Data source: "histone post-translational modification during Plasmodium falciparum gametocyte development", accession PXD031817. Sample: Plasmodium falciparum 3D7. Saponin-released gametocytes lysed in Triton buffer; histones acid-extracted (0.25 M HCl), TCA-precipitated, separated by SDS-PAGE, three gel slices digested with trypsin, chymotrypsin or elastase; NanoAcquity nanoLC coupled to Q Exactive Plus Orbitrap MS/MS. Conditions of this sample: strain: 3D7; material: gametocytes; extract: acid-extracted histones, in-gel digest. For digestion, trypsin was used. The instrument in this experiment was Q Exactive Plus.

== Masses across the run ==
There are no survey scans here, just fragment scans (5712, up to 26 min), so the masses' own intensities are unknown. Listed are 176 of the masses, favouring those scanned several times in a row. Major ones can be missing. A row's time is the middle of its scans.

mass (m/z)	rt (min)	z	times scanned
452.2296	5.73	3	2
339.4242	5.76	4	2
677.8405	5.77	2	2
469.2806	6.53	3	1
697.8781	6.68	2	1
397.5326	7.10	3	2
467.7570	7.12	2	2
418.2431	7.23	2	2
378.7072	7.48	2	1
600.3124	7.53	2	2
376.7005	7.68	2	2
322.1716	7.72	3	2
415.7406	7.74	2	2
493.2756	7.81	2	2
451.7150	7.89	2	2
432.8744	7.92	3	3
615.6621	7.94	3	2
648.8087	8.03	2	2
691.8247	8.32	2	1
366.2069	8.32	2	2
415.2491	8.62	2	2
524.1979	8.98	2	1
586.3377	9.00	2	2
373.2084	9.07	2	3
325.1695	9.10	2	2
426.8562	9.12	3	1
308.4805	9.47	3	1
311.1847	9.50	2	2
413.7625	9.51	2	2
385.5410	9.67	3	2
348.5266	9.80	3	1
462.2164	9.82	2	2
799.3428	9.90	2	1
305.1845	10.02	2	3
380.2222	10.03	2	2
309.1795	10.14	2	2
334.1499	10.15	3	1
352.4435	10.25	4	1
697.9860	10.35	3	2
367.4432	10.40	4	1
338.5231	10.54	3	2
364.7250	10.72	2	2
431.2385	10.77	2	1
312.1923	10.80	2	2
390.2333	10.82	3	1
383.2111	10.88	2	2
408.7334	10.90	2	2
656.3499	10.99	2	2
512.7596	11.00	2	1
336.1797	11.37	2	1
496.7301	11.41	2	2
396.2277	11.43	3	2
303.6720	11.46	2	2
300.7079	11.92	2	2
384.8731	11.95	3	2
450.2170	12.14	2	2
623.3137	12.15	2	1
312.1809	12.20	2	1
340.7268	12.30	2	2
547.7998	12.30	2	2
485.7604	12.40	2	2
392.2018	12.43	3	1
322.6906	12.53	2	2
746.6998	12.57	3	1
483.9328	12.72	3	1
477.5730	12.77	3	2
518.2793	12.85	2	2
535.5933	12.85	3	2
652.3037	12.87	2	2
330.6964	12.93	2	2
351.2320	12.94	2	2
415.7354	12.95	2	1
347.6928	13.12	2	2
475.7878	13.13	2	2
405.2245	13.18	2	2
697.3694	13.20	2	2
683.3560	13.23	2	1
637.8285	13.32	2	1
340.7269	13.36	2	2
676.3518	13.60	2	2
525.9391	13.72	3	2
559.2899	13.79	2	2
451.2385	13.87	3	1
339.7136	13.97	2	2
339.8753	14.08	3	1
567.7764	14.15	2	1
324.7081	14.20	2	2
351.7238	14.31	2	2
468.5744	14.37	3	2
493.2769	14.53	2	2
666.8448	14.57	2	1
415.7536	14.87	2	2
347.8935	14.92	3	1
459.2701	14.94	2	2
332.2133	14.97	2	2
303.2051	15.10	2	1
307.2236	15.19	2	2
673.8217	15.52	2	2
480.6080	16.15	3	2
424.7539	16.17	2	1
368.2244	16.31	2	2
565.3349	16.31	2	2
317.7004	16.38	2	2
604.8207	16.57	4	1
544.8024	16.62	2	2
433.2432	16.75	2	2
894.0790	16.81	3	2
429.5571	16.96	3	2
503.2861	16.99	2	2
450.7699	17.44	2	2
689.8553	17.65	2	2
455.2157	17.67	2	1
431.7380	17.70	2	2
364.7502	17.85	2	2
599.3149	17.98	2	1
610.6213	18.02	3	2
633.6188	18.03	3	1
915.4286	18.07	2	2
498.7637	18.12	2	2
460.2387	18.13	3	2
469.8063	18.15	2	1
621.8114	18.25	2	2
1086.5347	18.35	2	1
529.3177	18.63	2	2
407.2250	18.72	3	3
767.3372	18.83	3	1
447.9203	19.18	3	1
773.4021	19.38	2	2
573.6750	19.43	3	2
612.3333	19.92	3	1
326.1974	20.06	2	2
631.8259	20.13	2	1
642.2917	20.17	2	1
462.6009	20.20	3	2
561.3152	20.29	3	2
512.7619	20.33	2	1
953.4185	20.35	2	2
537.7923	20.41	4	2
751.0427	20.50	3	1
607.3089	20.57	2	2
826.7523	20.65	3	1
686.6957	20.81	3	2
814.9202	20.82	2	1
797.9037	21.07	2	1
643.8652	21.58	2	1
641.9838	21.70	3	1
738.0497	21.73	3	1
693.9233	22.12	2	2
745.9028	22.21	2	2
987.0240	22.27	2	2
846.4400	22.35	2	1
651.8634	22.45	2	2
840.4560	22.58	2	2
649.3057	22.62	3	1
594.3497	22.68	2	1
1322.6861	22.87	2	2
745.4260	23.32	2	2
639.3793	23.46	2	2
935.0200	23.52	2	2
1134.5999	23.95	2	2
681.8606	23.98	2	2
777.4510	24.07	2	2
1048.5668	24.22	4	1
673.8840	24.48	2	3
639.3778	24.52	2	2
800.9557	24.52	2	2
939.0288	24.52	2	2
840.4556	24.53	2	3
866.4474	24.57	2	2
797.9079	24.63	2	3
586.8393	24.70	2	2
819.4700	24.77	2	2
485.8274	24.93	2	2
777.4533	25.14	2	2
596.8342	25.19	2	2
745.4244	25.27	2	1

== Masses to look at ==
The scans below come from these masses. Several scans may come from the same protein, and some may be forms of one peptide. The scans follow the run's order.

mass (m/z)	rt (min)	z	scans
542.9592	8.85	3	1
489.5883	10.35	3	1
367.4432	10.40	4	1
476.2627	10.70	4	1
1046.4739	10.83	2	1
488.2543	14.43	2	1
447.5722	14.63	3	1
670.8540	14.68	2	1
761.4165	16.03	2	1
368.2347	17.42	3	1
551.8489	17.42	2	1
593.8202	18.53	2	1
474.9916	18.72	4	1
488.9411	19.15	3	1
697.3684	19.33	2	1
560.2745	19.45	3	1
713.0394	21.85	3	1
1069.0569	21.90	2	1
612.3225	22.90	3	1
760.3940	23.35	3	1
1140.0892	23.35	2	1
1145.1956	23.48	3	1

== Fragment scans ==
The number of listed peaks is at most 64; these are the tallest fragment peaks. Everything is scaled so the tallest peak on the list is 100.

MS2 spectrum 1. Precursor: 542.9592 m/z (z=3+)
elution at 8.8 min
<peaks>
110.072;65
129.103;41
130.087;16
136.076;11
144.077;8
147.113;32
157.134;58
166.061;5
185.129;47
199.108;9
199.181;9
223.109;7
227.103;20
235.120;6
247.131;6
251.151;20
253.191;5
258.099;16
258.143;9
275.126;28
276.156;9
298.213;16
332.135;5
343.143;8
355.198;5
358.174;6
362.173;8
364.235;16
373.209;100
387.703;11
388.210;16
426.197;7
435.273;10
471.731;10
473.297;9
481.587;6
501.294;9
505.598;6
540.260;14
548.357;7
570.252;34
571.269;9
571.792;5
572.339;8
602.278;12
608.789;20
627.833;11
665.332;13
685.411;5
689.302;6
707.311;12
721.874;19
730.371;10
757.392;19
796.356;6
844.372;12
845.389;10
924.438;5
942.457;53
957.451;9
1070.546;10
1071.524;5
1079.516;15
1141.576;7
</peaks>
Proposed sequence: LAIIHHPDKGGDPEK
Chance of being right: 99%
Next best: nothing close
From: HSP40, subfamily A (PF3D7_1437900, Q8IL88)
Fragment ions: imm. H = 110.072, y1-H2O+ = 129.103, y1-NH3+ = 130.087, y1+ = 147.113, a2+ = 157.134, b2+ = 185.129, internal-PE-CO = 199.108, internal-PE = 227.103, internal-HP = 235.120, internal-HH-CO = 247.131, internal-IH = 251.151, y2-H2O+ = 258.143, internal-HH = 275.126, y2+ = 276.156, b3+ = 298.213, y3-H2O+ = 355.198, internal-DKGG = 358.174, internal-IIH = 364.235, y3+ = 373.209, internal-IHH = 388.210, internal-AIIH = 435.273, y9++ = 471.731, y13+++ = 481.587, internal-IIHH = 501.294, y10++ = 540.260, b5+ = 548.357, internal-PDKGGD = 570.252, y6+ = 602.278, y11++ = 608.789, b12++ = 627.833, y12++ = 665.332, b6+ = 685.411, y13++ = 721.874, y7+ = 730.371, y14++ = 757.392, y9-H2O+ = 924.438, y9+ = 942.457, y10+ = 1079.516

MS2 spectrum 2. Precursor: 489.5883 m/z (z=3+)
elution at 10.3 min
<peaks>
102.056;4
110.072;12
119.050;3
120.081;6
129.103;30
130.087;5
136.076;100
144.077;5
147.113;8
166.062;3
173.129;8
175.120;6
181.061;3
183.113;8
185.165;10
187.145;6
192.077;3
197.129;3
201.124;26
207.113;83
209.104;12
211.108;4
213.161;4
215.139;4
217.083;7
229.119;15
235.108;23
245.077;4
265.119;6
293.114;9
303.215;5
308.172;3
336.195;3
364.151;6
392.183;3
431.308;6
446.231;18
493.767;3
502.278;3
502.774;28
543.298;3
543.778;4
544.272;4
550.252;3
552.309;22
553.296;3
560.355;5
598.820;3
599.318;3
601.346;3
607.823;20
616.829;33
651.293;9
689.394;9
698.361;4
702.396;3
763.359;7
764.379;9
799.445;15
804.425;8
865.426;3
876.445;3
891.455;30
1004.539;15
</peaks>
Proposed sequence: AYEVLSDEEKRK
Chance of being right: 99%
Next best: nothing close
From: HSP40, subfamily A (PF3D7_1437900, Q8IL88)
Fragment ions: imm. E = 102.056, y1-H2O+ = 129.103, y1-NH3+ = 130.087, imm. Y = 136.076, y1+ = 147.113, internal-LS-CO = 173.129, internal-LS-H2O = 183.113, internal-VL-CO = 185.165, internal-LS = 201.124, a2+ = 207.113, internal-EV-H2O = 211.108, internal-VL = 213.161, internal-DE-CO = 217.083, internal-EV = 229.119, b2+ = 235.108, internal-DE = 245.077, internal-YE-CO = 265.119, internal-YE = 293.114, y2+ = 303.215, y5-H2O++ = 336.195, b3+ = 364.151, internal-YEV = 392.183, y3+ = 431.308, y7++ = 446.231, y8-H2O++ = 493.767, y8++ = 502.774, y9-H2O++ = 543.298, y9++ = 552.309, y4+ = 560.355, y10-H2O++ = 607.823, y10++ = 616.829, y5+ = 689.394, y11++ = 698.361, y6+ = 804.425, y7+ = 891.455, y8+ = 1004.539

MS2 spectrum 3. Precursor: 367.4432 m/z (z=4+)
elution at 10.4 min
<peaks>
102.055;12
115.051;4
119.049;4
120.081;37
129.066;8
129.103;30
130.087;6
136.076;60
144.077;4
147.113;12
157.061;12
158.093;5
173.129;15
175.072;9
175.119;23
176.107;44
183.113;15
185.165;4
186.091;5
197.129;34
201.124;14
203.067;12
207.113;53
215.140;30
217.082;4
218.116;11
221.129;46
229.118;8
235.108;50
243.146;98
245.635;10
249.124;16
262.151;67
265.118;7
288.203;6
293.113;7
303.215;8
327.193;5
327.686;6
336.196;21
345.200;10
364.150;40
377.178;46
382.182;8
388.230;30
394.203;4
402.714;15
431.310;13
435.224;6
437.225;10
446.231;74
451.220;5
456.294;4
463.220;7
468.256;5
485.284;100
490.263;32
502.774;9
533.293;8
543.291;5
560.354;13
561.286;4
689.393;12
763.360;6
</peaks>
The same neutral mass as scan 2, at another charge and at about the same time. The peaks in common include that scan's b3+, y1+, y2+, y3+, y4+, y5+, y7++ and y8++.
Proposed sequence: AYEVLSDEEKRK
Chance of being right: 99%
Next best: nothing close
From: HSP40, subfamily A (PF3D7_1437900, Q8IL88)
Fragment ions: imm. E = 102.055, y1-H2O+ = 129.103, y1-NH3+ = 130.087, imm. Y = 136.076, y1+ = 147.113, a2+ = 207.113, b2+ = 235.108, y2+ = 303.215, y5-H2O++ = 336.196, y5++ = 345.200, b3+ = 364.150, y6-NH3++ = 394.203, y6++ = 402.714, y3+ = 431.310, a4+ = 435.224, y7-H2O++ = 437.225, y7++ = 446.231, b4+ = 463.220, y8++ = 502.774, internal-EEKR = 543.291, y4+ = 560.354, y5+ = 689.393

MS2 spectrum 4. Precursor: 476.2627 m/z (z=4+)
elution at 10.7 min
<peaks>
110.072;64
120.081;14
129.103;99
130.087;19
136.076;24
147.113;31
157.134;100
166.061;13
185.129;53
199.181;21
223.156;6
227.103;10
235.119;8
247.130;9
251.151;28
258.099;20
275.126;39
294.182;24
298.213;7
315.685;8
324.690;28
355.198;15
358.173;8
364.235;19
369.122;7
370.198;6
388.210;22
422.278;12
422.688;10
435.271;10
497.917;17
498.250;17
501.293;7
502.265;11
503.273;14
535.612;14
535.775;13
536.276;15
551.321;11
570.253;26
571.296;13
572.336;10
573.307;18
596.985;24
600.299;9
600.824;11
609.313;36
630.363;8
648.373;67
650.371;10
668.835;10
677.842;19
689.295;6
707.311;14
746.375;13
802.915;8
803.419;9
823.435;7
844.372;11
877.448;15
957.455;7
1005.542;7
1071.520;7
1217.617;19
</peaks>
Relative to scan 1, this peptide measures about 275.17 Da heavier. The peaks in common include that scan's b2+, b3+ and y1+. Moved by the same mass: scan 1's y2+ to 551.321 (y4+ here), y3+ to 648.373 (y5+ here), y6+ to 877.448 (y8+ here), y7+ to 1005.542 (y9+ here), y9+ to 1217.617 (y11+ here).
Proposed sequence: LAIIHHPDKGGDPEKFK
Chance of being right: 99%
Next best: nothing close
From: HSP40, subfamily A (PF3D7_1437900, Q8IL88)
Fragment ions: imm. H = 110.072, imm. F = 120.081, y1-H2O+ = 129.103, y1-NH3+ = 130.087, y1+ = 147.113, a2+ = 157.134, b2+ = 185.129, internal-IH-CO = 223.156, internal-PE = 227.103, internal-HP = 235.119, internal-HH-CO = 247.130, internal-IH = 251.151, internal-HH = 275.126, y2+ = 294.182, b3+ = 298.213, y5-H2O++ = 315.685, y5++ = 324.690, internal-PEK = 355.198, internal-DKGG = 358.173, internal-IIH = 364.235, internal-IHH = 388.210, y3+ = 422.278, internal-AIIH = 435.271, y13+++ = 497.917, y13+++ M+1 = 498.250, internal-IIHH = 501.293, internal-PEKF = 502.265, y9++ = 503.273, y14+++ = 535.612, y4+ = 551.321, internal-PDKGGD = 570.253, y15+++ = 573.307, y16+++ = 596.985, y11++ = 609.313, y5-H2O+ = 630.363, y5+ = 648.373, y12-H2O++ = 668.835, y12++ = 677.842, y13++ = 746.375, y14++ = 802.915, y14++ M+1 = 803.419, y8+ = 877.448, y9+ = 1005.542, y11+ = 1217.617

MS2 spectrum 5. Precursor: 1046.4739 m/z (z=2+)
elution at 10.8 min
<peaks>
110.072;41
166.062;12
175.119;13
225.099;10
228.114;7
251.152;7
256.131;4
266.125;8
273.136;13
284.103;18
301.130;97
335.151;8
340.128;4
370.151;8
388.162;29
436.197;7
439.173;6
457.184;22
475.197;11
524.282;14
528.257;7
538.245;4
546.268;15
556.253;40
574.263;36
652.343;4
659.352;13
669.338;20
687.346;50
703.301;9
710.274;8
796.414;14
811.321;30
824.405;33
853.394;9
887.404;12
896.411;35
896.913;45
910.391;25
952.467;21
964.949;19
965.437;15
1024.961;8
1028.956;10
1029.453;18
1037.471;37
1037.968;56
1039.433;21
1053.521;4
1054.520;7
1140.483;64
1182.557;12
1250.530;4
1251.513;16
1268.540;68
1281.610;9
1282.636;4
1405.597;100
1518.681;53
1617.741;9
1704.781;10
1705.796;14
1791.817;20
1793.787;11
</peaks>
Proposed sequence: YHSSVLHQTEVTC(+57.02)NTC(+57.02)R
Chance of being right: 99%
Next best: nothing close
From: HSP40, subfamily A (PF3D7_1437900, Q8IL88)
Fragment ions: imm. H = 110.072, y1+ = 175.119, internal-HS = 225.099, internal-LH = 251.152, internal-HQ = 266.125, a2+ = 273.136, b2+ = 301.130, y2+ = 335.151, b3-H2O+ = 370.151, b3+ = 388.162, y3+ = 436.197, b4-H2O+ = 457.184, b4+ = 475.197, a5+ = 546.268, b5-H2O+ = 556.253, b5+ = 574.263, a6+ = 659.352, b6-H2O+ = 669.338, b6+ = 687.346, y11++ = 703.301, y5+ = 710.274, a7+ = 796.414, y6+ = 811.321, b7+ = 824.405, y15-H2O++ = 887.404, y15++ = 896.411, y15++ M+1 = 896.913, y7+ = 910.391, b8+ = 952.467, y16++ = 964.949, prec-H2O++ = 1037.471, prec-NH3++ = 1037.968, y8+ = 1039.433, b9+ = 1053.521, y9+ = 1140.483, b10+ = 1182.557, y10-H2O+ = 1250.530, y10-NH3+ = 1251.513, y10+ = 1268.540, y11+ = 1405.597, y12+ = 1518.681, y13+ = 1617.741, y14+ = 1704.781, y14+ M+1 = 1705.796, y15+ = 1791.817

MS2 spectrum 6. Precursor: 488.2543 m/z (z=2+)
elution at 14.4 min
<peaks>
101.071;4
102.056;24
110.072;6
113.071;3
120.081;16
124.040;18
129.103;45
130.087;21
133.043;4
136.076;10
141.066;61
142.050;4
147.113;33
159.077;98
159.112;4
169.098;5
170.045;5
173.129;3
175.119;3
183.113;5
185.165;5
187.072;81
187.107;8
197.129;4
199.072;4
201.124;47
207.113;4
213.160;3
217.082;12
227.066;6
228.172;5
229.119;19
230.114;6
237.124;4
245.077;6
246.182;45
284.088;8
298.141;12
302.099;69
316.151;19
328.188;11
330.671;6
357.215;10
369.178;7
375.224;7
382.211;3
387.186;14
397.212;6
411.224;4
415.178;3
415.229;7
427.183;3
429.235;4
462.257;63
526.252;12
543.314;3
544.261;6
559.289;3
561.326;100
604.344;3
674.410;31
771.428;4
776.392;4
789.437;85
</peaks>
Proposed sequence: GEDIVSEVK
Chance of being right: 99%
Next best: nothing close
From: HSP40, subfamily A (PF3D7_1437900, Q8IL88)
Fragment ions: imm. E = 102.056, y1-H2O+ = 129.103, y1-NH3+ = 130.087, y1+ = 147.113, a2+ = 159.077, internal-VS-CO = 159.112, internal-VS-H2O = 169.098, internal-IV-CO = 185.165, b2+ = 187.072, internal-VS = 187.107, internal-SE-H2O = 199.072, internal-DI-CO = 201.124, internal-IV = 213.160, internal-SE = 217.082, internal-ED-H2O = 227.066, y2-H2O+ = 228.172, internal-DI = 229.119, internal-ED = 245.077, y2+ = 246.182, b3-H2O+ = 284.088, internal-VSE-H2O = 298.141, b3+ = 302.099, internal-VSE = 316.151, internal-DIV = 328.188, y3-H2O+ = 357.215, y3+ = 375.224, internal-IVSE = 429.235, y4+ = 462.257, y5-H2O+ = 543.314, y5+ = 561.326, y6+ = 674.410, y7-H2O+ = 771.428, y7+ = 789.437

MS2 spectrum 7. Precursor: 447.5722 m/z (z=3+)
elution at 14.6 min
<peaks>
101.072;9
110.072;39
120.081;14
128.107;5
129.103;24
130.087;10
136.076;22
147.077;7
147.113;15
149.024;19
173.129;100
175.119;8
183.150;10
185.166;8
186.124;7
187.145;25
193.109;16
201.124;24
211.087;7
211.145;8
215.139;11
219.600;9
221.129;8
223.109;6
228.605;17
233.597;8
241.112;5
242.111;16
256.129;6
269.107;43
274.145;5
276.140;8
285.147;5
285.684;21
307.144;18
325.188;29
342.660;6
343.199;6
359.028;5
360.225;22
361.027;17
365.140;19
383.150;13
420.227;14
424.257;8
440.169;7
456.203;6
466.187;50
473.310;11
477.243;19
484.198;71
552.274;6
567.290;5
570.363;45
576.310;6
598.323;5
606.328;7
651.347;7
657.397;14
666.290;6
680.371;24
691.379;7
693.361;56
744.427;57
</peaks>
Proposed sequence: HMNTISSPINVK
Chance of being right: 99%
Next best: nothing close
From: ATP-dependent 6-phosphofructokinase (PF3D7_1128300, Q8II80)
Fragment ions: imm. H = 110.072, y1-H2O+ = 129.103, y1-NH3+ = 130.087, y1+ = 147.113, internal-IS-CO = 173.129, internal-PI-CO = 183.150, internal-TI-CO = 187.145, internal-IS = 201.124, internal-PI = 211.145, internal-TI = 215.139, b4-H2O++ = 233.597, a2+ = 241.112, b2+ = 269.107, y5++ = 285.684, internal-PIN = 325.188, b6++ = 342.660, y3-NH3+ = 343.199, y3+ = 360.225, b3-H2O+ = 365.140, b3+ = 383.150, internal-PINV = 424.257, a4+ = 456.203, b4-H2O+ = 466.187, y4+ = 473.310, b4+ = 484.198, y5+ = 570.363, y6+ = 657.397, y7+ = 744.427

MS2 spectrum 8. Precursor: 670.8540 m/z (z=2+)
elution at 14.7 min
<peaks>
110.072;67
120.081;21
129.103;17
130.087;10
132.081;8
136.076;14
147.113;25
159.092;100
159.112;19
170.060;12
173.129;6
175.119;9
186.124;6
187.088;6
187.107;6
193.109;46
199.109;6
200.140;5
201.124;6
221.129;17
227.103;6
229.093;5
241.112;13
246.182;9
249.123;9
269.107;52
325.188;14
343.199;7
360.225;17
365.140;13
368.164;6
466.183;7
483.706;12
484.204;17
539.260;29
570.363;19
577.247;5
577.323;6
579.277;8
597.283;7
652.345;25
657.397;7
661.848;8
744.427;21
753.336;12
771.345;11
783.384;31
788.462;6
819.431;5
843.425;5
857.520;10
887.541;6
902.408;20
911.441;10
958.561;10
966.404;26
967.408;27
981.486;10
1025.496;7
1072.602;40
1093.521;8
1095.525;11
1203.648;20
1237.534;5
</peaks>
Same neutral mass as scan 7, at another charge and at about the same time. The peaks in common include scan 7's b2+, b4+, y1+, y3+, y5+, y6+ and y7+.
Proposed sequence: HMNTISSPINVK
Chance of being right: 99%
Next best: nothing close
From: ATP-dependent 6-phosphofructokinase (PF3D7_1128300, Q8II80)
Fragment ions: imm. H = 110.072, y1-H2O+ = 129.103, y1-NH3+ = 130.087, y1+ = 147.113, internal-IS-CO = 173.129, internal-IS = 201.124, a2+ = 241.112, y2+ = 246.182, b2+ = 269.107, internal-PIN = 325.188, y3-NH3+ = 343.199, y3+ = 360.225, b3-H2O+ = 365.140, b4-H2O+ = 466.183, b4+ = 484.204, b10-H2O++ = 539.260, y5+ = 570.363, b5-H2O+ = 579.277, b5+ = 597.283, y6+ = 657.397, prec-H2O++ = 661.848, y7+ = 744.427, b7-H2O+ = 753.336, b7+ = 771.345, y8+ = 857.520, y9+ = 958.561, b9+ = 981.486, y10+ = 1072.602, b10+ = 1095.525, y11+ = 1203.648

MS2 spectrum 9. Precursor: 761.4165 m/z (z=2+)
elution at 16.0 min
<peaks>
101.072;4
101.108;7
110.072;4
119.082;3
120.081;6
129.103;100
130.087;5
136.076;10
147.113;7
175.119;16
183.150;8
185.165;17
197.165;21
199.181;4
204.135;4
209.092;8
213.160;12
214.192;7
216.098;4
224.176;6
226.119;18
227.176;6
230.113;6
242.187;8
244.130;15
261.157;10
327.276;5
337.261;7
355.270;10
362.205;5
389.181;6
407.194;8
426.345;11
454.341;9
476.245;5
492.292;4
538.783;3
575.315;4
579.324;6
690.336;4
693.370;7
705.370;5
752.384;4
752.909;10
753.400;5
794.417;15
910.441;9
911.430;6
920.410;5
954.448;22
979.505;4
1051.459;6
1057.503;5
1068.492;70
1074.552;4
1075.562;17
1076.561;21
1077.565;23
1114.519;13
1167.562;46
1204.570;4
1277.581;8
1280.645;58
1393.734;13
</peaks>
Proposed sequence: KILVNC(+57.02)TNSGFIR
Chance of being right: 99%
Next best: nothing close
From: HSP40, subfamily A (PF3D7_1437900, Q8IL88)
Fragment ions: a1+ = 101.108, imm. F = 120.081, y1+ = 175.119, internal-LV-CO = 185.165, internal-IL-CO = 199.181, internal-LV = 213.160, a2+ = 214.192, internal-TN = 216.098, b2-H2O+ = 224.176, internal-IL = 227.176, b2+ = 242.187, a3+ = 327.276, b3-H2O+ = 337.261, b3+ = 355.270, a4+ = 426.345, b4+ = 454.341, y4+ = 492.292, y5+ = 579.324, y6+ = 693.370, prec-NH3++ = 752.909, y7+ = 794.417, y8+ = 954.448, y9-NH3+ = 1051.459, y9+ = 1068.492, y10+ = 1167.562, y11+ = 1280.645, y12+ = 1393.734

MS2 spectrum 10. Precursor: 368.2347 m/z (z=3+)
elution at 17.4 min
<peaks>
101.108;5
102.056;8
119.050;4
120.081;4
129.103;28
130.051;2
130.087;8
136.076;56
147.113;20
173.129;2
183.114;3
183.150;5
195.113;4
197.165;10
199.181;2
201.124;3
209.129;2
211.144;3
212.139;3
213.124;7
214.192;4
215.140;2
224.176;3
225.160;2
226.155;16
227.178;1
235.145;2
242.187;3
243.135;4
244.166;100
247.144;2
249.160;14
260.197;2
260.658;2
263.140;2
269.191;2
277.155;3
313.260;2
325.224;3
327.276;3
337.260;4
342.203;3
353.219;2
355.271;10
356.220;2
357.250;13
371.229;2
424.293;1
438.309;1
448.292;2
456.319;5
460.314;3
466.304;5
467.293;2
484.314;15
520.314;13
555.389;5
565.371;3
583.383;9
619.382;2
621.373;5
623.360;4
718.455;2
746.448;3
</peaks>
Proposed sequence: KIIEVYIPK
Chance of being right: 99%
Next best: nothing close
From: HSP40, subfamily A (PF3D7_1437900, Q8IL88)
Fragment ions: a1+ = 101.108, imm. E = 102.056, y1-H2O+ = 129.103, y1-NH3+ = 130.087, imm. Y = 136.076, y1+ = 147.113, internal-IP-CO = 183.150, internal-II-CO = 199.181, internal-IP = 211.144, a2+ = 214.192, internal-IE-CO = 215.140, b2-H2O+ = 224.176, b2-NH3+ = 225.160, y2-H2O+ = 226.155, internal-II = 227.178, internal-VY-CO = 235.145, b2+ = 242.187, internal-IE = 243.135, y2+ = 244.166, internal-YI-CO = 249.160, y4++ = 260.658, internal-VY = 263.140, internal-YI = 277.155, a3+ = 327.276, b3-H2O+ = 337.260, internal-IEV = 342.203, b3+ = 355.271, internal-IIE = 356.220, y3+ = 357.250, a4+ = 456.319, b4-H2O+ = 466.304, b4+ = 484.314, y4+ = 520.314, a5+ = 555.389, b5-H2O+ = 565.371, b5+ = 583.383, y5+ = 619.382, a6+ = 718.455, b6+ = 746.448

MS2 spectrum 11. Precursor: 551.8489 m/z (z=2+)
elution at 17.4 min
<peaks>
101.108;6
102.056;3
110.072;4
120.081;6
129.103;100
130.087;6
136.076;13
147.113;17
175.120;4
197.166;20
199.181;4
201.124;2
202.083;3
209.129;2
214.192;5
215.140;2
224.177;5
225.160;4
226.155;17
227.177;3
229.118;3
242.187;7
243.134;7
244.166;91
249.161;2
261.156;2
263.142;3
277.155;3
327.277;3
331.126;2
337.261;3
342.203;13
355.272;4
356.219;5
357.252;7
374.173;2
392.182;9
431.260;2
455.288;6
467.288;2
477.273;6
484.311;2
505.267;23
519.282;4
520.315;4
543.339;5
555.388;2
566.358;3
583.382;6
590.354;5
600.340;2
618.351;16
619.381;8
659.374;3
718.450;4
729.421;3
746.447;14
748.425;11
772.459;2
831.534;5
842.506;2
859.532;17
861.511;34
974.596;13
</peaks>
The same neutral mass as scan 10, in a different charge state and at about the same time. Recurring here: scan 10's b4+, b5+, b6+, y1+, y2+, y3+, y4+ and y5+.
Proposed sequence: KIIEVYIPK
Chance of being right: 99%
Next best: nothing close
From: HSP40, subfamily A (PF3D7_1437900, Q8IL88)
Fragment ions: a1+ = 101.108, imm. E = 102.056, y1-H2O+ = 129.103, y1-NH3+ = 130.087, imm. Y = 136.076, y1+ = 147.113, internal-II-CO = 199.181, internal-EV-CO = 201.124, a2+ = 214.192, internal-IE-CO = 215.140, b2-H2O+ = 224.177, b2-NH3+ = 225.160, y2-H2O+ = 226.155, internal-II = 227.177, internal-EV = 229.118, b2+ = 242.187, internal-IE = 243.134, y2+ = 244.166, internal-YI-CO = 249.161, internal-VY = 263.142, internal-YI = 277.155, a3+ = 327.277, b3-H2O+ = 337.261, internal-IEV = 342.203, b3+ = 355.272, internal-IIE = 356.219, y3+ = 357.252, internal-EVY-H2O = 374.173, internal-EVY = 392.182, y7++ = 431.260, internal-IIEV = 455.288, b4-NH3+ = 467.288, b4+ = 484.311, internal-IEVY = 505.267, y4+ = 520.315, prec-NH3++ = 543.339, a5+ = 555.388, b5-NH3+ = 566.358, b5+ = 583.382, y5+ = 619.381, a6+ = 718.450, b6-NH3+ = 729.421, b6+ = 746.447, y6+ = 748.425, a7+ = 831.534, b7-NH3+ = 842.506, b7+ = 859.532, y7+ = 861.511, y8+ = 974.596

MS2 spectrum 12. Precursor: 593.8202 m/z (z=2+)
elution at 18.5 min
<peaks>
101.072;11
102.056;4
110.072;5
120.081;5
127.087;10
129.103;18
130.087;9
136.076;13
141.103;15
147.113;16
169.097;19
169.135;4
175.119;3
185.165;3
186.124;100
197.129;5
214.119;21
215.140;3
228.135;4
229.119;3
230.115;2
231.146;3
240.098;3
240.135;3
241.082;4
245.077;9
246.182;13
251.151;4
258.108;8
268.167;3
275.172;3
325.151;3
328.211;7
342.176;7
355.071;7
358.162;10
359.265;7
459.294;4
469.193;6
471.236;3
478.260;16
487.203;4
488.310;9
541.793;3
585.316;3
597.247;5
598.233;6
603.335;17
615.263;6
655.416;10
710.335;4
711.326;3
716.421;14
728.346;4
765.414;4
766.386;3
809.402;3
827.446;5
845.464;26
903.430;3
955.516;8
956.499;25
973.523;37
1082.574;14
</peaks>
Proposed sequence: NVQEIDEIVK
Chance of being right: 99%
Next best: nothing close
From: ATP-dependent 6-phosphofructokinase (PF3D7_1128300, Q8II80)
Fragment ions: imm. Q = 101.072, imm. E = 102.056, y1-H2O+ = 129.103, y1-NH3+ = 130.087, y1+ = 147.113, a2+ = 186.124, b2+ = 214.119, internal-VQ = 228.135, internal-ID = 229.119, internal-QE-CO = 230.115, internal-QE-H2O = 240.098, internal-DE = 245.077, y2+ = 246.182, internal-QE = 258.108, b3-NH3+ = 325.151, b3+ = 342.176, internal-EID = 358.162, y3+ = 359.265, y8-H2O++ = 478.260, internal-EIDE = 487.203, y4+ = 488.310, y5+ = 603.335, y6+ = 716.421, y7-H2O+ = 827.446, y7+ = 845.464, y8-H2O+ = 955.516, y8-NH3+ = 956.499, y8+ = 973.523

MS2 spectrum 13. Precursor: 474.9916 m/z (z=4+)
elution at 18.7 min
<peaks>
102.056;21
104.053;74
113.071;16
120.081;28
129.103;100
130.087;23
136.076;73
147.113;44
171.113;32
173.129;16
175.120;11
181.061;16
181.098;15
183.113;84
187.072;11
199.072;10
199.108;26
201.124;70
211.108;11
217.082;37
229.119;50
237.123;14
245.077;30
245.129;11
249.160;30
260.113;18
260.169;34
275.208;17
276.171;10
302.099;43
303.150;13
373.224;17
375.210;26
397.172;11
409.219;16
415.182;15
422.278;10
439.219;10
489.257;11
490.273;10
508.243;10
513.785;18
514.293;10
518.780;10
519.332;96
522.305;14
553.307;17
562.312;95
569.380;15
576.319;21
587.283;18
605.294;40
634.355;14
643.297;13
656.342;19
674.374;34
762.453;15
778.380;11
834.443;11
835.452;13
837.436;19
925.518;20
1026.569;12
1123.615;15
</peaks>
Proposed sequence: EVLDEGMPTYKDPFKK
Chance of being right: 99%
Next best: nothing close
From: HSP40, subfamily A (PF3D7_1437900, Q8IL88)
Fragment ions: a1+ = 102.056, imm. M = 104.053, imm. F = 120.081, y1-H2O+ = 129.103, y1-NH3+ = 130.087, imm. Y = 136.076, y1+ = 147.113, internal-PT-CO = 171.113, internal-PT-H2O = 181.098, internal-EG = 187.072, internal-PT = 199.108, a2+ = 201.124, b2-H2O+ = 211.108, internal-DE-CO = 217.082, b2+ = 229.119, internal-DE = 245.077, internal-PF = 245.129, y4++ = 260.169, y2+ = 275.208, internal-FK = 276.171, internal-DEG = 302.099, internal-PFK = 373.224, y9+++ = 375.210, internal-LDEG = 415.182, y3+ = 422.278, b4-H2O+ = 439.219, internal-TYKD = 508.243, y8++ = 513.785, y4+ = 519.332, y9-H2O++ = 553.307, y9++ = 562.312, internal-PTYKD = 605.294, y5+ = 634.355, b6+ = 643.297, y11++ = 656.342, y6+ = 762.453, y13++ = 778.380, y7+ = 925.518, y8+ = 1026.569, y9+ = 1123.615

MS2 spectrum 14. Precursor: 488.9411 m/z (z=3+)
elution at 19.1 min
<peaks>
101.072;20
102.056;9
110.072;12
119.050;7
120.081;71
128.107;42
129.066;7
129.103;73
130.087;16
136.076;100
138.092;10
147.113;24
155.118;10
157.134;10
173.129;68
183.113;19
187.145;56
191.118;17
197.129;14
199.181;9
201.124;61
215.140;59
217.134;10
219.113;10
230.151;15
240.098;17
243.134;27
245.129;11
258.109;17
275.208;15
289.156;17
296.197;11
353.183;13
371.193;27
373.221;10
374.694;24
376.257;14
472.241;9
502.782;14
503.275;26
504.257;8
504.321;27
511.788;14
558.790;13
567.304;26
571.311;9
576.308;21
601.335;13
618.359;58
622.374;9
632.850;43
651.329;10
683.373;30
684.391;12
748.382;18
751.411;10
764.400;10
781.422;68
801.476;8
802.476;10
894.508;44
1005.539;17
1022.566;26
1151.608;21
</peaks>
Proposed sequence: VTLEQLYNGATKK
Chance of being right: 99%
Next best: nothing close
From: HSP40, subfamily A (PF3D7_1437900, Q8IL88)
Fragment ions: imm. Q = 101.072, imm. E = 102.056, internal-GA = 129.066, y1-H2O+ = 129.103, y1-NH3+ = 130.087, imm. Y = 136.076, y1+ = 147.113, a2+ = 173.129, b2-H2O+ = 183.113, internal-TL-CO = 187.145, internal-TL-H2O = 197.129, b2+ = 201.124, internal-TL = 215.140, internal-TK = 230.151, internal-EQ-H2O = 240.098, internal-LE = 243.134, internal-EQ = 258.109, y2+ = 275.208, b3-H2O+ = 296.197, internal-LEQ-H2O = 353.183, internal-LEQ = 371.193, y3+ = 376.257, internal-TLEQ = 472.241, y9-H2O++ = 502.782, y9-NH3++ = 503.275, y5+ = 504.321, y9++ = 511.788, y10-H2O++ = 567.304, b5+ = 571.311, y10++ = 576.308, y6-NH3+ = 601.335, y6+ = 618.359, y11++ = 632.850, y12++ = 683.373, b6+ = 684.391, y7-NH3+ = 764.400, y7+ = 781.422, y8+ = 894.508, y9-NH3+ = 1005.539, y9+ = 1022.566, y10+ = 1151.608

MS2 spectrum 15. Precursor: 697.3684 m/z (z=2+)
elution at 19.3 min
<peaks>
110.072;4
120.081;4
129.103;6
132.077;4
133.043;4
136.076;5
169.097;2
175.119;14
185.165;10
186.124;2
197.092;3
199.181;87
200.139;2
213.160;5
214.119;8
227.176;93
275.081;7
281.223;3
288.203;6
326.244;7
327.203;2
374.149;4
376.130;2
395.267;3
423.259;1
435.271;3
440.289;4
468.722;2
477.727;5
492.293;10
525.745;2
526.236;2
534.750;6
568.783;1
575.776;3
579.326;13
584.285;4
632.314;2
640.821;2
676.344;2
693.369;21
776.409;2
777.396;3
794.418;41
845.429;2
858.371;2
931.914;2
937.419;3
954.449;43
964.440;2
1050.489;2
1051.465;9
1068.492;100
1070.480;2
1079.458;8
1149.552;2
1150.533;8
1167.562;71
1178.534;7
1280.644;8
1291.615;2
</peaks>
Against scan 9, the neutral mass is about 128.10 Da lighter. The peaks in common include scan 9's y4+, y5+, y6+, y7+, y8+, y9+, y10+ and y11+. Shifted by that mass: scan 9's b3+ to 227.176 (b2+ here), b4+ to 326.244 (b3+ here).
Proposed sequence: ILVNC(+57.02)TNSGFIR
Chance of being right: 99%
Next best: nothing close
From: HSP40, subfamily A (PF3D7_1437900, Q8IL88)
Fragment ions: imm. F = 120.081, imm. C(cam) = 133.043, y1+ = 175.119, internal-LV-CO = 185.165, internal-VN-CO = 186.124, a2+ = 199.181, internal-LV = 213.160, internal-VN = 214.119, b2+ = 227.176, internal-NC(+57.02) = 275.081, y2+ = 288.203, b3+ = 326.244, internal-LVN = 327.203, internal-VNC(+57.02) = 374.149, internal-NC(+57.02)T = 376.130, b4-NH3+ = 423.259, y3+ = 435.271, b4+ = 440.289, y8-H2O++ = 468.722, y8++ = 477.727, y4+ = 492.293, y9-H2O++ = 525.745, y9-NH3++ = 526.236, y9++ = 534.750, y10-NH3++ = 575.776, y5+ = 579.326, y10++ = 584.285, y11-NH3++ = 632.314, y11++ = 640.821, y6-NH3+ = 676.344, y6+ = 693.369, y7-H2O+ = 776.409, y7-NH3+ = 777.396, y7+ = 794.418, y8-NH3+ = 937.419, y8+ = 954.449, y9-H2O+ = 1050.489, y9-NH3+ = 1051.465, y9+ = 1068.492, y10-H2O+ = 1149.552, y10-NH3+ = 1150.533, y10+ = 1167.562, y11+ = 1280.644

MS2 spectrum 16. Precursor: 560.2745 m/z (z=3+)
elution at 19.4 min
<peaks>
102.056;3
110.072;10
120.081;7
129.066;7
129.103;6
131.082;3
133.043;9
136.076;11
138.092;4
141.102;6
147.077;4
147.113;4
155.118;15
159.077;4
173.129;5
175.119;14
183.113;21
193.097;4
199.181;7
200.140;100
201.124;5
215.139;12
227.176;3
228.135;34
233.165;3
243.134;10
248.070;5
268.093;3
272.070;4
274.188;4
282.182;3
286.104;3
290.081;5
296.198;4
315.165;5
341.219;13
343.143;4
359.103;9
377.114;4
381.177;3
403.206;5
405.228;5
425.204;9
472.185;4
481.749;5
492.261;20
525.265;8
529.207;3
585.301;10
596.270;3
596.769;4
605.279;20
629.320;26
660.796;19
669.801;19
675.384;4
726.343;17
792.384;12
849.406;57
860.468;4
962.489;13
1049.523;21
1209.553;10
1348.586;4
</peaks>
Proposed sequence: NLIEC(+57.02)SIGYHSMVR
Chance of being right: 99%
Next best: nothing close
From: ATP-dependent 6-phosphofructokinase (PF3D7_1128300, Q8II80)
Fragment ions: imm. E = 102.056, imm. H = 110.072, imm. C(cam) = 133.043, imm. Y = 136.076, internal-SI-CO = 173.129, y1+ = 175.119, internal-SI-H2O = 183.113, internal-LI-CO = 199.181, a2+ = 200.140, internal-SI = 201.124, internal-IE-CO = 215.139, internal-LI = 227.176, b2+ = 228.135, internal-IE = 243.134, internal-C(+57.02)S = 248.070, internal-EC(+57.02)-H2O = 272.070, y2+ = 274.188, internal-EC(+57.02) = 290.081, y5++ = 315.165, b3+ = 341.219, internal-EC(+57.02)S-H2O = 359.103, internal-EC(+57.02)S = 377.114, y3+ = 405.228, y7++ = 425.204, y8++ = 481.749, y4+ = 492.261, y9++ = 525.265, y10-H2O++ = 596.270, y10-NH3++ = 596.769, y10++ = 605.279, y5+ = 629.320, y11-H2O++ = 660.796, y11++ = 669.801, y12++ = 726.343, y6+ = 792.384, y7+ = 849.406, y8+ = 962.489, y9+ = 1049.523, y10+ = 1209.553

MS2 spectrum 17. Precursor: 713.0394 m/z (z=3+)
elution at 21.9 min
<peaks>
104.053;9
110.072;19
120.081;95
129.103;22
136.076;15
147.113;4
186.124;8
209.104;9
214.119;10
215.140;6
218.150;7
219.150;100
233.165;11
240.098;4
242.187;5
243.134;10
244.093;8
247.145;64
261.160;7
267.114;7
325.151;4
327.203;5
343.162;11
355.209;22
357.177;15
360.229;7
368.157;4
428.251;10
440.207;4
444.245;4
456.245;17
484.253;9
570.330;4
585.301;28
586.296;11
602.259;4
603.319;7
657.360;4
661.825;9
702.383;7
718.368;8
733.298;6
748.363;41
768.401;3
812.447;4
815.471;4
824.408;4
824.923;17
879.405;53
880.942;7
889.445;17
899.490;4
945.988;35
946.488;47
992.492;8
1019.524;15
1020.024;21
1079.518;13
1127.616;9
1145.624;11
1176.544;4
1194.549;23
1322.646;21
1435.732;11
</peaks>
Proposed sequence: VFLENVIKDSIMYTEHAK
Chance of being right: 99%
Next best: nothing close
From: Histone H4 (PF3D7_1105000, Q8IIV2)
Fragment ions: imm. M = 104.053, imm. H = 110.072, imm. F = 120.081, y1-H2O+ = 129.103, imm. Y = 136.076, y1+ = 147.113, internal-NV-CO = 186.124, internal-HA = 209.104, internal-NV = 214.119, internal-LE-CO = 215.140, y2+ = 218.150, a2+ = 219.150, internal-FL-CO = 233.165, internal-IK = 242.187, internal-LE = 243.134, internal-EN = 244.093, b2+ = 247.145, internal-FL = 261.160, internal-ENV-H2O = 325.151, internal-NVI = 327.203, internal-ENV = 343.162, y3+ = 355.209, internal-LEN = 357.177, b3+ = 360.229, internal-TEH = 368.157, y7++ = 440.207, internal-IKDS = 444.245, internal-LENV = 456.245, y4+ = 484.253, y5+ = 585.301, b5+ = 603.319, y11++ = 661.825, b6+ = 702.383, y12++ = 718.368, y6+ = 748.363, b13-NH3++ = 768.401, b7+ = 815.471, y14++ = 824.923, y7+ = 879.405, y15++ = 889.445, y16++ = 945.988, y16++ M+1 = 946.488, y8+ = 992.492, y17++ = 1019.524, y17++ M+1 = 1020.024, y9+ = 1079.518, b10-H2O+ = 1127.616, b10+ = 1145.624, y10-H2O+ = 1176.544, y10+ = 1194.549, y11+ = 1322.646, y12+ = 1435.732

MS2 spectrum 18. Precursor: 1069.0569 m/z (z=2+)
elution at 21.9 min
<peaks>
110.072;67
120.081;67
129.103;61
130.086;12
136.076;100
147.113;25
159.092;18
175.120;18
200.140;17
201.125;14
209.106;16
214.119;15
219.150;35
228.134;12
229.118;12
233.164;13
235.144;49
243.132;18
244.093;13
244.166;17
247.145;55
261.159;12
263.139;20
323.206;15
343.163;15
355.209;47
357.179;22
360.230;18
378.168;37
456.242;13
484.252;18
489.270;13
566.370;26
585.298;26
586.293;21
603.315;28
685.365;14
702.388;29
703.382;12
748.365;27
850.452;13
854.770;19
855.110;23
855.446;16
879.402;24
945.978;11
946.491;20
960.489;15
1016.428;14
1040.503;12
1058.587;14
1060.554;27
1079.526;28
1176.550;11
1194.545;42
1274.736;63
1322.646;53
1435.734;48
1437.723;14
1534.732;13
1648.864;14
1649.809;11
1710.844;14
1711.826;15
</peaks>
Same neutral mass as scan 17, at another charge and at about the same time. The peaks in common include scan 17's y5+, y6+, y7+, y9+, y10+, y11+, y12+ and y16++.
Proposed sequence: VFLENVIKDSIMYTEHAK
Chance of being right: 99%
Next best: nothing close
From: Histone H4 (PF3D7_1105000, Q8IIV2)
Fragment ions: imm. H = 110.072, imm. F = 120.081, y1-H2O+ = 129.103, y1-NH3+ = 130.086, imm. Y = 136.076, y1+ = 147.113, y2-H2O+ = 200.140, y2-NH3+ = 201.125, internal-HA = 209.106, internal-NV = 214.119, a2+ = 219.150, internal-FL-CO = 233.164, internal-LE = 243.132, internal-EN = 244.093, b2+ = 247.145, internal-FL = 261.159, internal-ENV = 343.163, y3+ = 355.209, internal-LEN = 357.179, b3+ = 360.230, y4+ = 484.252, b4+ = 489.270, y5+ = 585.298, b5-NH3+ = 586.293, b5+ = 603.315, b6-NH3+ = 685.365, b6+ = 702.388, y6+ = 748.365, y7+ = 879.402, y16++ = 945.978, b16++ = 960.489, b9+ = 1058.587, prec-NH3++ = 1060.554, y9+ = 1079.526, y10-H2O+ = 1176.550, y10+ = 1194.545, y11+ = 1322.646, y12+ = 1435.734, y14+ = 1648.864

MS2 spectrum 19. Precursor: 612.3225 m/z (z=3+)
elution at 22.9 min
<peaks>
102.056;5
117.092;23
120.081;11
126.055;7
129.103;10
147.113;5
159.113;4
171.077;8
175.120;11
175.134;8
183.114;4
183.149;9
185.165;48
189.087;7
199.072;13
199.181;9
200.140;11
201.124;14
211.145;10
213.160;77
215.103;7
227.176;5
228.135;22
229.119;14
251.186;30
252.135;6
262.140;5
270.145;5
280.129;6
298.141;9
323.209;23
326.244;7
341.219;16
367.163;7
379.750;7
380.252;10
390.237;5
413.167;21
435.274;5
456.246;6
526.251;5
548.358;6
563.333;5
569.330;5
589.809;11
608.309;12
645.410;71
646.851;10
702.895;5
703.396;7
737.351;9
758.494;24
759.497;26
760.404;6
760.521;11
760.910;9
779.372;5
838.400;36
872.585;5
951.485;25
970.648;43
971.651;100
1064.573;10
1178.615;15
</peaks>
Proposed sequence: ESVDLLNLLTESMKDK
Chance of being right: 99%
Next best: nothing close
From: ATP-dependent 6-phosphofructokinase (PF3D7_1128300, Q8II80)
Fragment ions: a1+ = 102.056, y1-H2O+ = 129.103, y1+ = 147.113, a2+ = 189.087, b2-H2O+ = 199.072, y4-H2O++ = 252.135, y2+ = 262.140, b3-H2O+ = 298.141, internal-LLN = 341.219, y3+ = 390.237, b4-H2O+ = 413.167, internal-DLLN = 456.246, b5-H2O+ = 526.251, y10++ = 589.809, y5+ = 608.309, y12++ = 702.895, y12++ M+1 = 703.396, y6+ = 737.351, y13++ = 760.404, y13++ M+1 = 760.910, y7+ = 838.400, y8+ = 951.485, y9+ = 1064.573, y10+ = 1178.615

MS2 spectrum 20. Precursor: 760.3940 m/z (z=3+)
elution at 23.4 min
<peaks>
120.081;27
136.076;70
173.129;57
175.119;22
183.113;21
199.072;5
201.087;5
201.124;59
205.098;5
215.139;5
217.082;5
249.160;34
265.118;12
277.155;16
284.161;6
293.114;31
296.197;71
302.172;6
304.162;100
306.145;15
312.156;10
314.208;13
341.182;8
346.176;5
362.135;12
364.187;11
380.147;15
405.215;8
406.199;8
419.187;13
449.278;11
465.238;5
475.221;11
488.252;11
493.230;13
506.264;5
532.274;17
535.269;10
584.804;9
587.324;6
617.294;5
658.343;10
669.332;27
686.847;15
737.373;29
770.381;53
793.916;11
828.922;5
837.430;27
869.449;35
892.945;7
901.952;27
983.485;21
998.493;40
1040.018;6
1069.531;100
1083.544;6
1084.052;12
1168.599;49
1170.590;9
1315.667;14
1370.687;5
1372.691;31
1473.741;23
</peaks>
Proposed sequence: ISLYESLTGFVAEVTHLDER
Chance of being right: 99%
Next best: nothing close
From: HSP40, subfamily A (PF3D7_1437900, Q8IL88)
Fragment ions: imm. F = 120.081, imm. Y = 136.076, a2+ = 173.129, y1+ = 175.119, b2-H2O+ = 183.113, internal-ES-H2O = 199.072, internal-AE = 201.087, b2+ = 201.124, internal-GF = 205.098, internal-LT = 215.139, internal-ES = 217.082, internal-LY-CO = 249.160, internal-YE-CO = 265.118, internal-LY = 277.155, internal-SLT-H2O = 284.161, internal-YE = 293.114, b3-H2O+ = 296.197, internal-SLT = 302.172, y2+ = 304.162, internal-TGF = 306.145, b3+ = 314.208, internal-SLY-H2O = 346.176, internal-YES-H2O = 362.135, internal-SLY = 364.187, internal-YES = 380.147, internal-TGFV = 405.215, internal-LYE = 406.199, y3+ = 419.187, internal-SLYE = 493.230, y4+ = 532.274, y9++ = 535.269, y10++ = 584.804, y11++ = 658.343, y5+ = 669.332, y12++ = 686.847, y13++ = 737.373, y6+ = 770.381, y14++ = 793.916, y15-NH3++ = 828.922, y15++ = 837.430, y7+ = 869.449, y16-H2O++ = 892.945, y16++ = 901.952, y17++ = 983.485, y8+ = 998.493, y18++ = 1040.018, y9+ = 1069.531, y19++ = 1083.544, y19++ M+1 = 1084.052, y10+ = 1168.599, y11+ = 1315.667, y12+ = 1372.691, y13+ = 1473.741

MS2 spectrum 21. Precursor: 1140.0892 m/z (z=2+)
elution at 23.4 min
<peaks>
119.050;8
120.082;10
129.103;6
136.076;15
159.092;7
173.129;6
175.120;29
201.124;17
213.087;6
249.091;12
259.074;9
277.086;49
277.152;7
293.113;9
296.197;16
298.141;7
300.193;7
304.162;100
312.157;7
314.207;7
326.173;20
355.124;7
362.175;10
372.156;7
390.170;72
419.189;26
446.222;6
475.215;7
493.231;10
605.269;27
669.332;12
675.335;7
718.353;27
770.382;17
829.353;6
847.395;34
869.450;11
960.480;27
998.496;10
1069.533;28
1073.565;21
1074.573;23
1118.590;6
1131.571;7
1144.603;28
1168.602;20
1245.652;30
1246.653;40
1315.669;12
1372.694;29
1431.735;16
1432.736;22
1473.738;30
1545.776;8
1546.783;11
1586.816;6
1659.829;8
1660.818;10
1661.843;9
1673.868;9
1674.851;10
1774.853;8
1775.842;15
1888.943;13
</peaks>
The same neutral mass as scan 20, at another charge and at about the same time. Recurring here: scan 20's y6+, y7+, y8+, y9+, y10+, y11+, y12+ and y13+.
Proposed sequence: ISLYESLTGFVAEVTHLDER
Chance of being right: 99%
Next best: nothing close
From: HSP40, subfamily A (PF3D7_1437900, Q8IL88)
Fragment ions: imm. F = 120.082, imm. Y = 136.076, a2+ = 173.129, y1+ = 175.120, b2+ = 201.124, b3-H2O+ = 296.197, y2+ = 304.162, b3+ = 314.207, y3+ = 419.189, internal-SLYE = 493.231, y5+ = 669.332, b6-H2O+ = 675.335, y6+ = 770.382, y7+ = 869.450, y8+ = 998.496, y9+ = 1069.533, prec-NH3++ = 1131.571, y10+ = 1168.602, y11+ = 1315.669, y12+ = 1372.694, y13+ = 1473.738, y14+ = 1586.816, y15+ = 1673.868

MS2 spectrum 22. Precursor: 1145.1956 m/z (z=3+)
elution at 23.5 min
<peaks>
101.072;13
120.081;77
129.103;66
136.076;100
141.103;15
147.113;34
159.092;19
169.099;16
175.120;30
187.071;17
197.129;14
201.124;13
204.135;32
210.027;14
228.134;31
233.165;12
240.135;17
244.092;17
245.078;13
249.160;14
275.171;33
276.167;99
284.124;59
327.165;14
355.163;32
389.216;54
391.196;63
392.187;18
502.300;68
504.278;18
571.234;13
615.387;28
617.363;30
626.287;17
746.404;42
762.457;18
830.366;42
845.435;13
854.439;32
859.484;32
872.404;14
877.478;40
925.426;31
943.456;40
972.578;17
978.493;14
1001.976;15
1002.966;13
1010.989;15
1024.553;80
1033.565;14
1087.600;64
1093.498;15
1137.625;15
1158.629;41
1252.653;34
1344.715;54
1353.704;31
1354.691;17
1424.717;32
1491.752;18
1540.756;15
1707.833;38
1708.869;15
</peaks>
Proposed sequence: LYDEYGEEGLENGEQPADATDLFDFILNAGK
Chance of being right: 99%
Next best: nothing close
From: HSP40, subfamily A (PF3D7_1437900, Q8IL88)
Fragment ions: imm. Q = 101.072, imm. F = 120.081, y1-H2O+ = 129.103, imm. Y = 136.076, internal-PA-CO = 141.103, y1+ = 147.113, internal-PA = 169.099, internal-GE = 187.071, y2+ = 204.135, internal-LN = 228.134, internal-EN = 244.092, internal-DE = 245.078, a2+ = 249.160, y3+ = 275.171, internal-PAD = 284.124, internal-EQP = 355.163, y4+ = 389.216, b3+ = 392.187, y5+ = 502.300, internal-PADATD = 571.234, y6+ = 615.387, y7+ = 762.457, y16-H2O++ = 845.435, y16++ = 854.439, y8-H2O+ = 859.484, y8+ = 877.478, y19-NH3++ = 1002.966, y9+ = 1024.553, y10+ = 1137.625, y11+ = 1252.653, y12+ = 1353.704, y13+ = 1424.717, y16+ = 1707.833

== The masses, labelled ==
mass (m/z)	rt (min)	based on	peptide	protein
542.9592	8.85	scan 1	LAIIHHPDKGGDPEK	HSP40, subfamily A (Q8IL88)
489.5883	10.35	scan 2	AYEVLSDEEKRK	HSP40, subfamily A (Q8IL88)
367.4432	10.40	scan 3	AYEVLSDEEKRK	HSP40, subfamily A (Q8IL88)
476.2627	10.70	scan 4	LAIIHHPDKGGDPEKFK	HSP40, subfamily A (Q8IL88)
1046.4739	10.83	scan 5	YHSSVLHQTEVTC(+57.02)NTC(+57.02)R	HSP40, subfamily A (Q8IL88)
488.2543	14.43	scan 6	GEDIVSEVK	HSP40, subfamily A (Q8IL88)
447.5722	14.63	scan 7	HMNTISSPINVK	ATP-dependent 6-phosphofructokinase (Q8II80)
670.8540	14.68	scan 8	HMNTISSPINVK	ATP-dependent 6-phosphofructokinase (Q8II80)
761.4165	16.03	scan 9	KILVNC(+57.02)TNSGFIR	HSP40, subfamily A (Q8IL88)
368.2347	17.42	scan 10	KIIEVYIPK	HSP40, subfamily A (Q8IL88)
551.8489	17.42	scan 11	KIIEVYIPK	HSP40, subfamily A (Q8IL88)
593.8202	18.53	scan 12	NVQEIDEIVK	ATP-dependent 6-phosphofructokinase (Q8II80)
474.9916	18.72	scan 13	EVLDEGMPTYKDPFKK	HSP40, subfamily A (Q8IL88)
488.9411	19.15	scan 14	VTLEQLYNGATKK	HSP40, subfamily A (Q8IL88)
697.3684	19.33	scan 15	ILVNC(+57.02)TNSGFIR	HSP40, subfamily A (Q8IL88)
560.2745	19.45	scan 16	NLIEC(+57.02)SIGYHSMVR	ATP-dependent 6-phosphofructokinase (Q8II80)
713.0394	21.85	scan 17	VFLENVIKDSIMYTEHAK	Histone H4 (Q8IIV2)
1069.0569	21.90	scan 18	VFLENVIKDSIMYTEHAK	Histone H4 (Q8IIV2)
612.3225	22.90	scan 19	ESVDLLNLLTESMKDK	ATP-dependent 6-phosphofructokinase (Q8II80)
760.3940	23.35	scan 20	ISLYESLTGFVAEVTHLDER	HSP40, subfamily A (Q8IL88)
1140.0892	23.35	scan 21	ISLYESLTGFVAEVTHLDER	HSP40, subfamily A (Q8IL88)
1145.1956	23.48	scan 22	LYDEYGEEGLENGEQPADATDLFDFILNAGK	HSP40, subfamily A (Q8IL88)

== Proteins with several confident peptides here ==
- Scans 1, 2, 3, 4, 5, 6, 9, 10, 11, 13, 14, 15, 20, 21 and 22: 12 peptides of HSP40, subfamily A (PF3D7_1437900, Q8IL88). These scans cover residues 50-66, 71-113, 119-140, 179-195, 220-228, 278-310 and 316-331 of its 424 residues.
- Scans 7, 8, 12, 16 and 19: 4 peptides of ATP-dependent 6-phosphofructokinase (PF3D7_1128300, Q8II80). These scans cover residues 1205-1218, 1327-1336, 1351-1366 and 1413-1424 of its 1570 residues.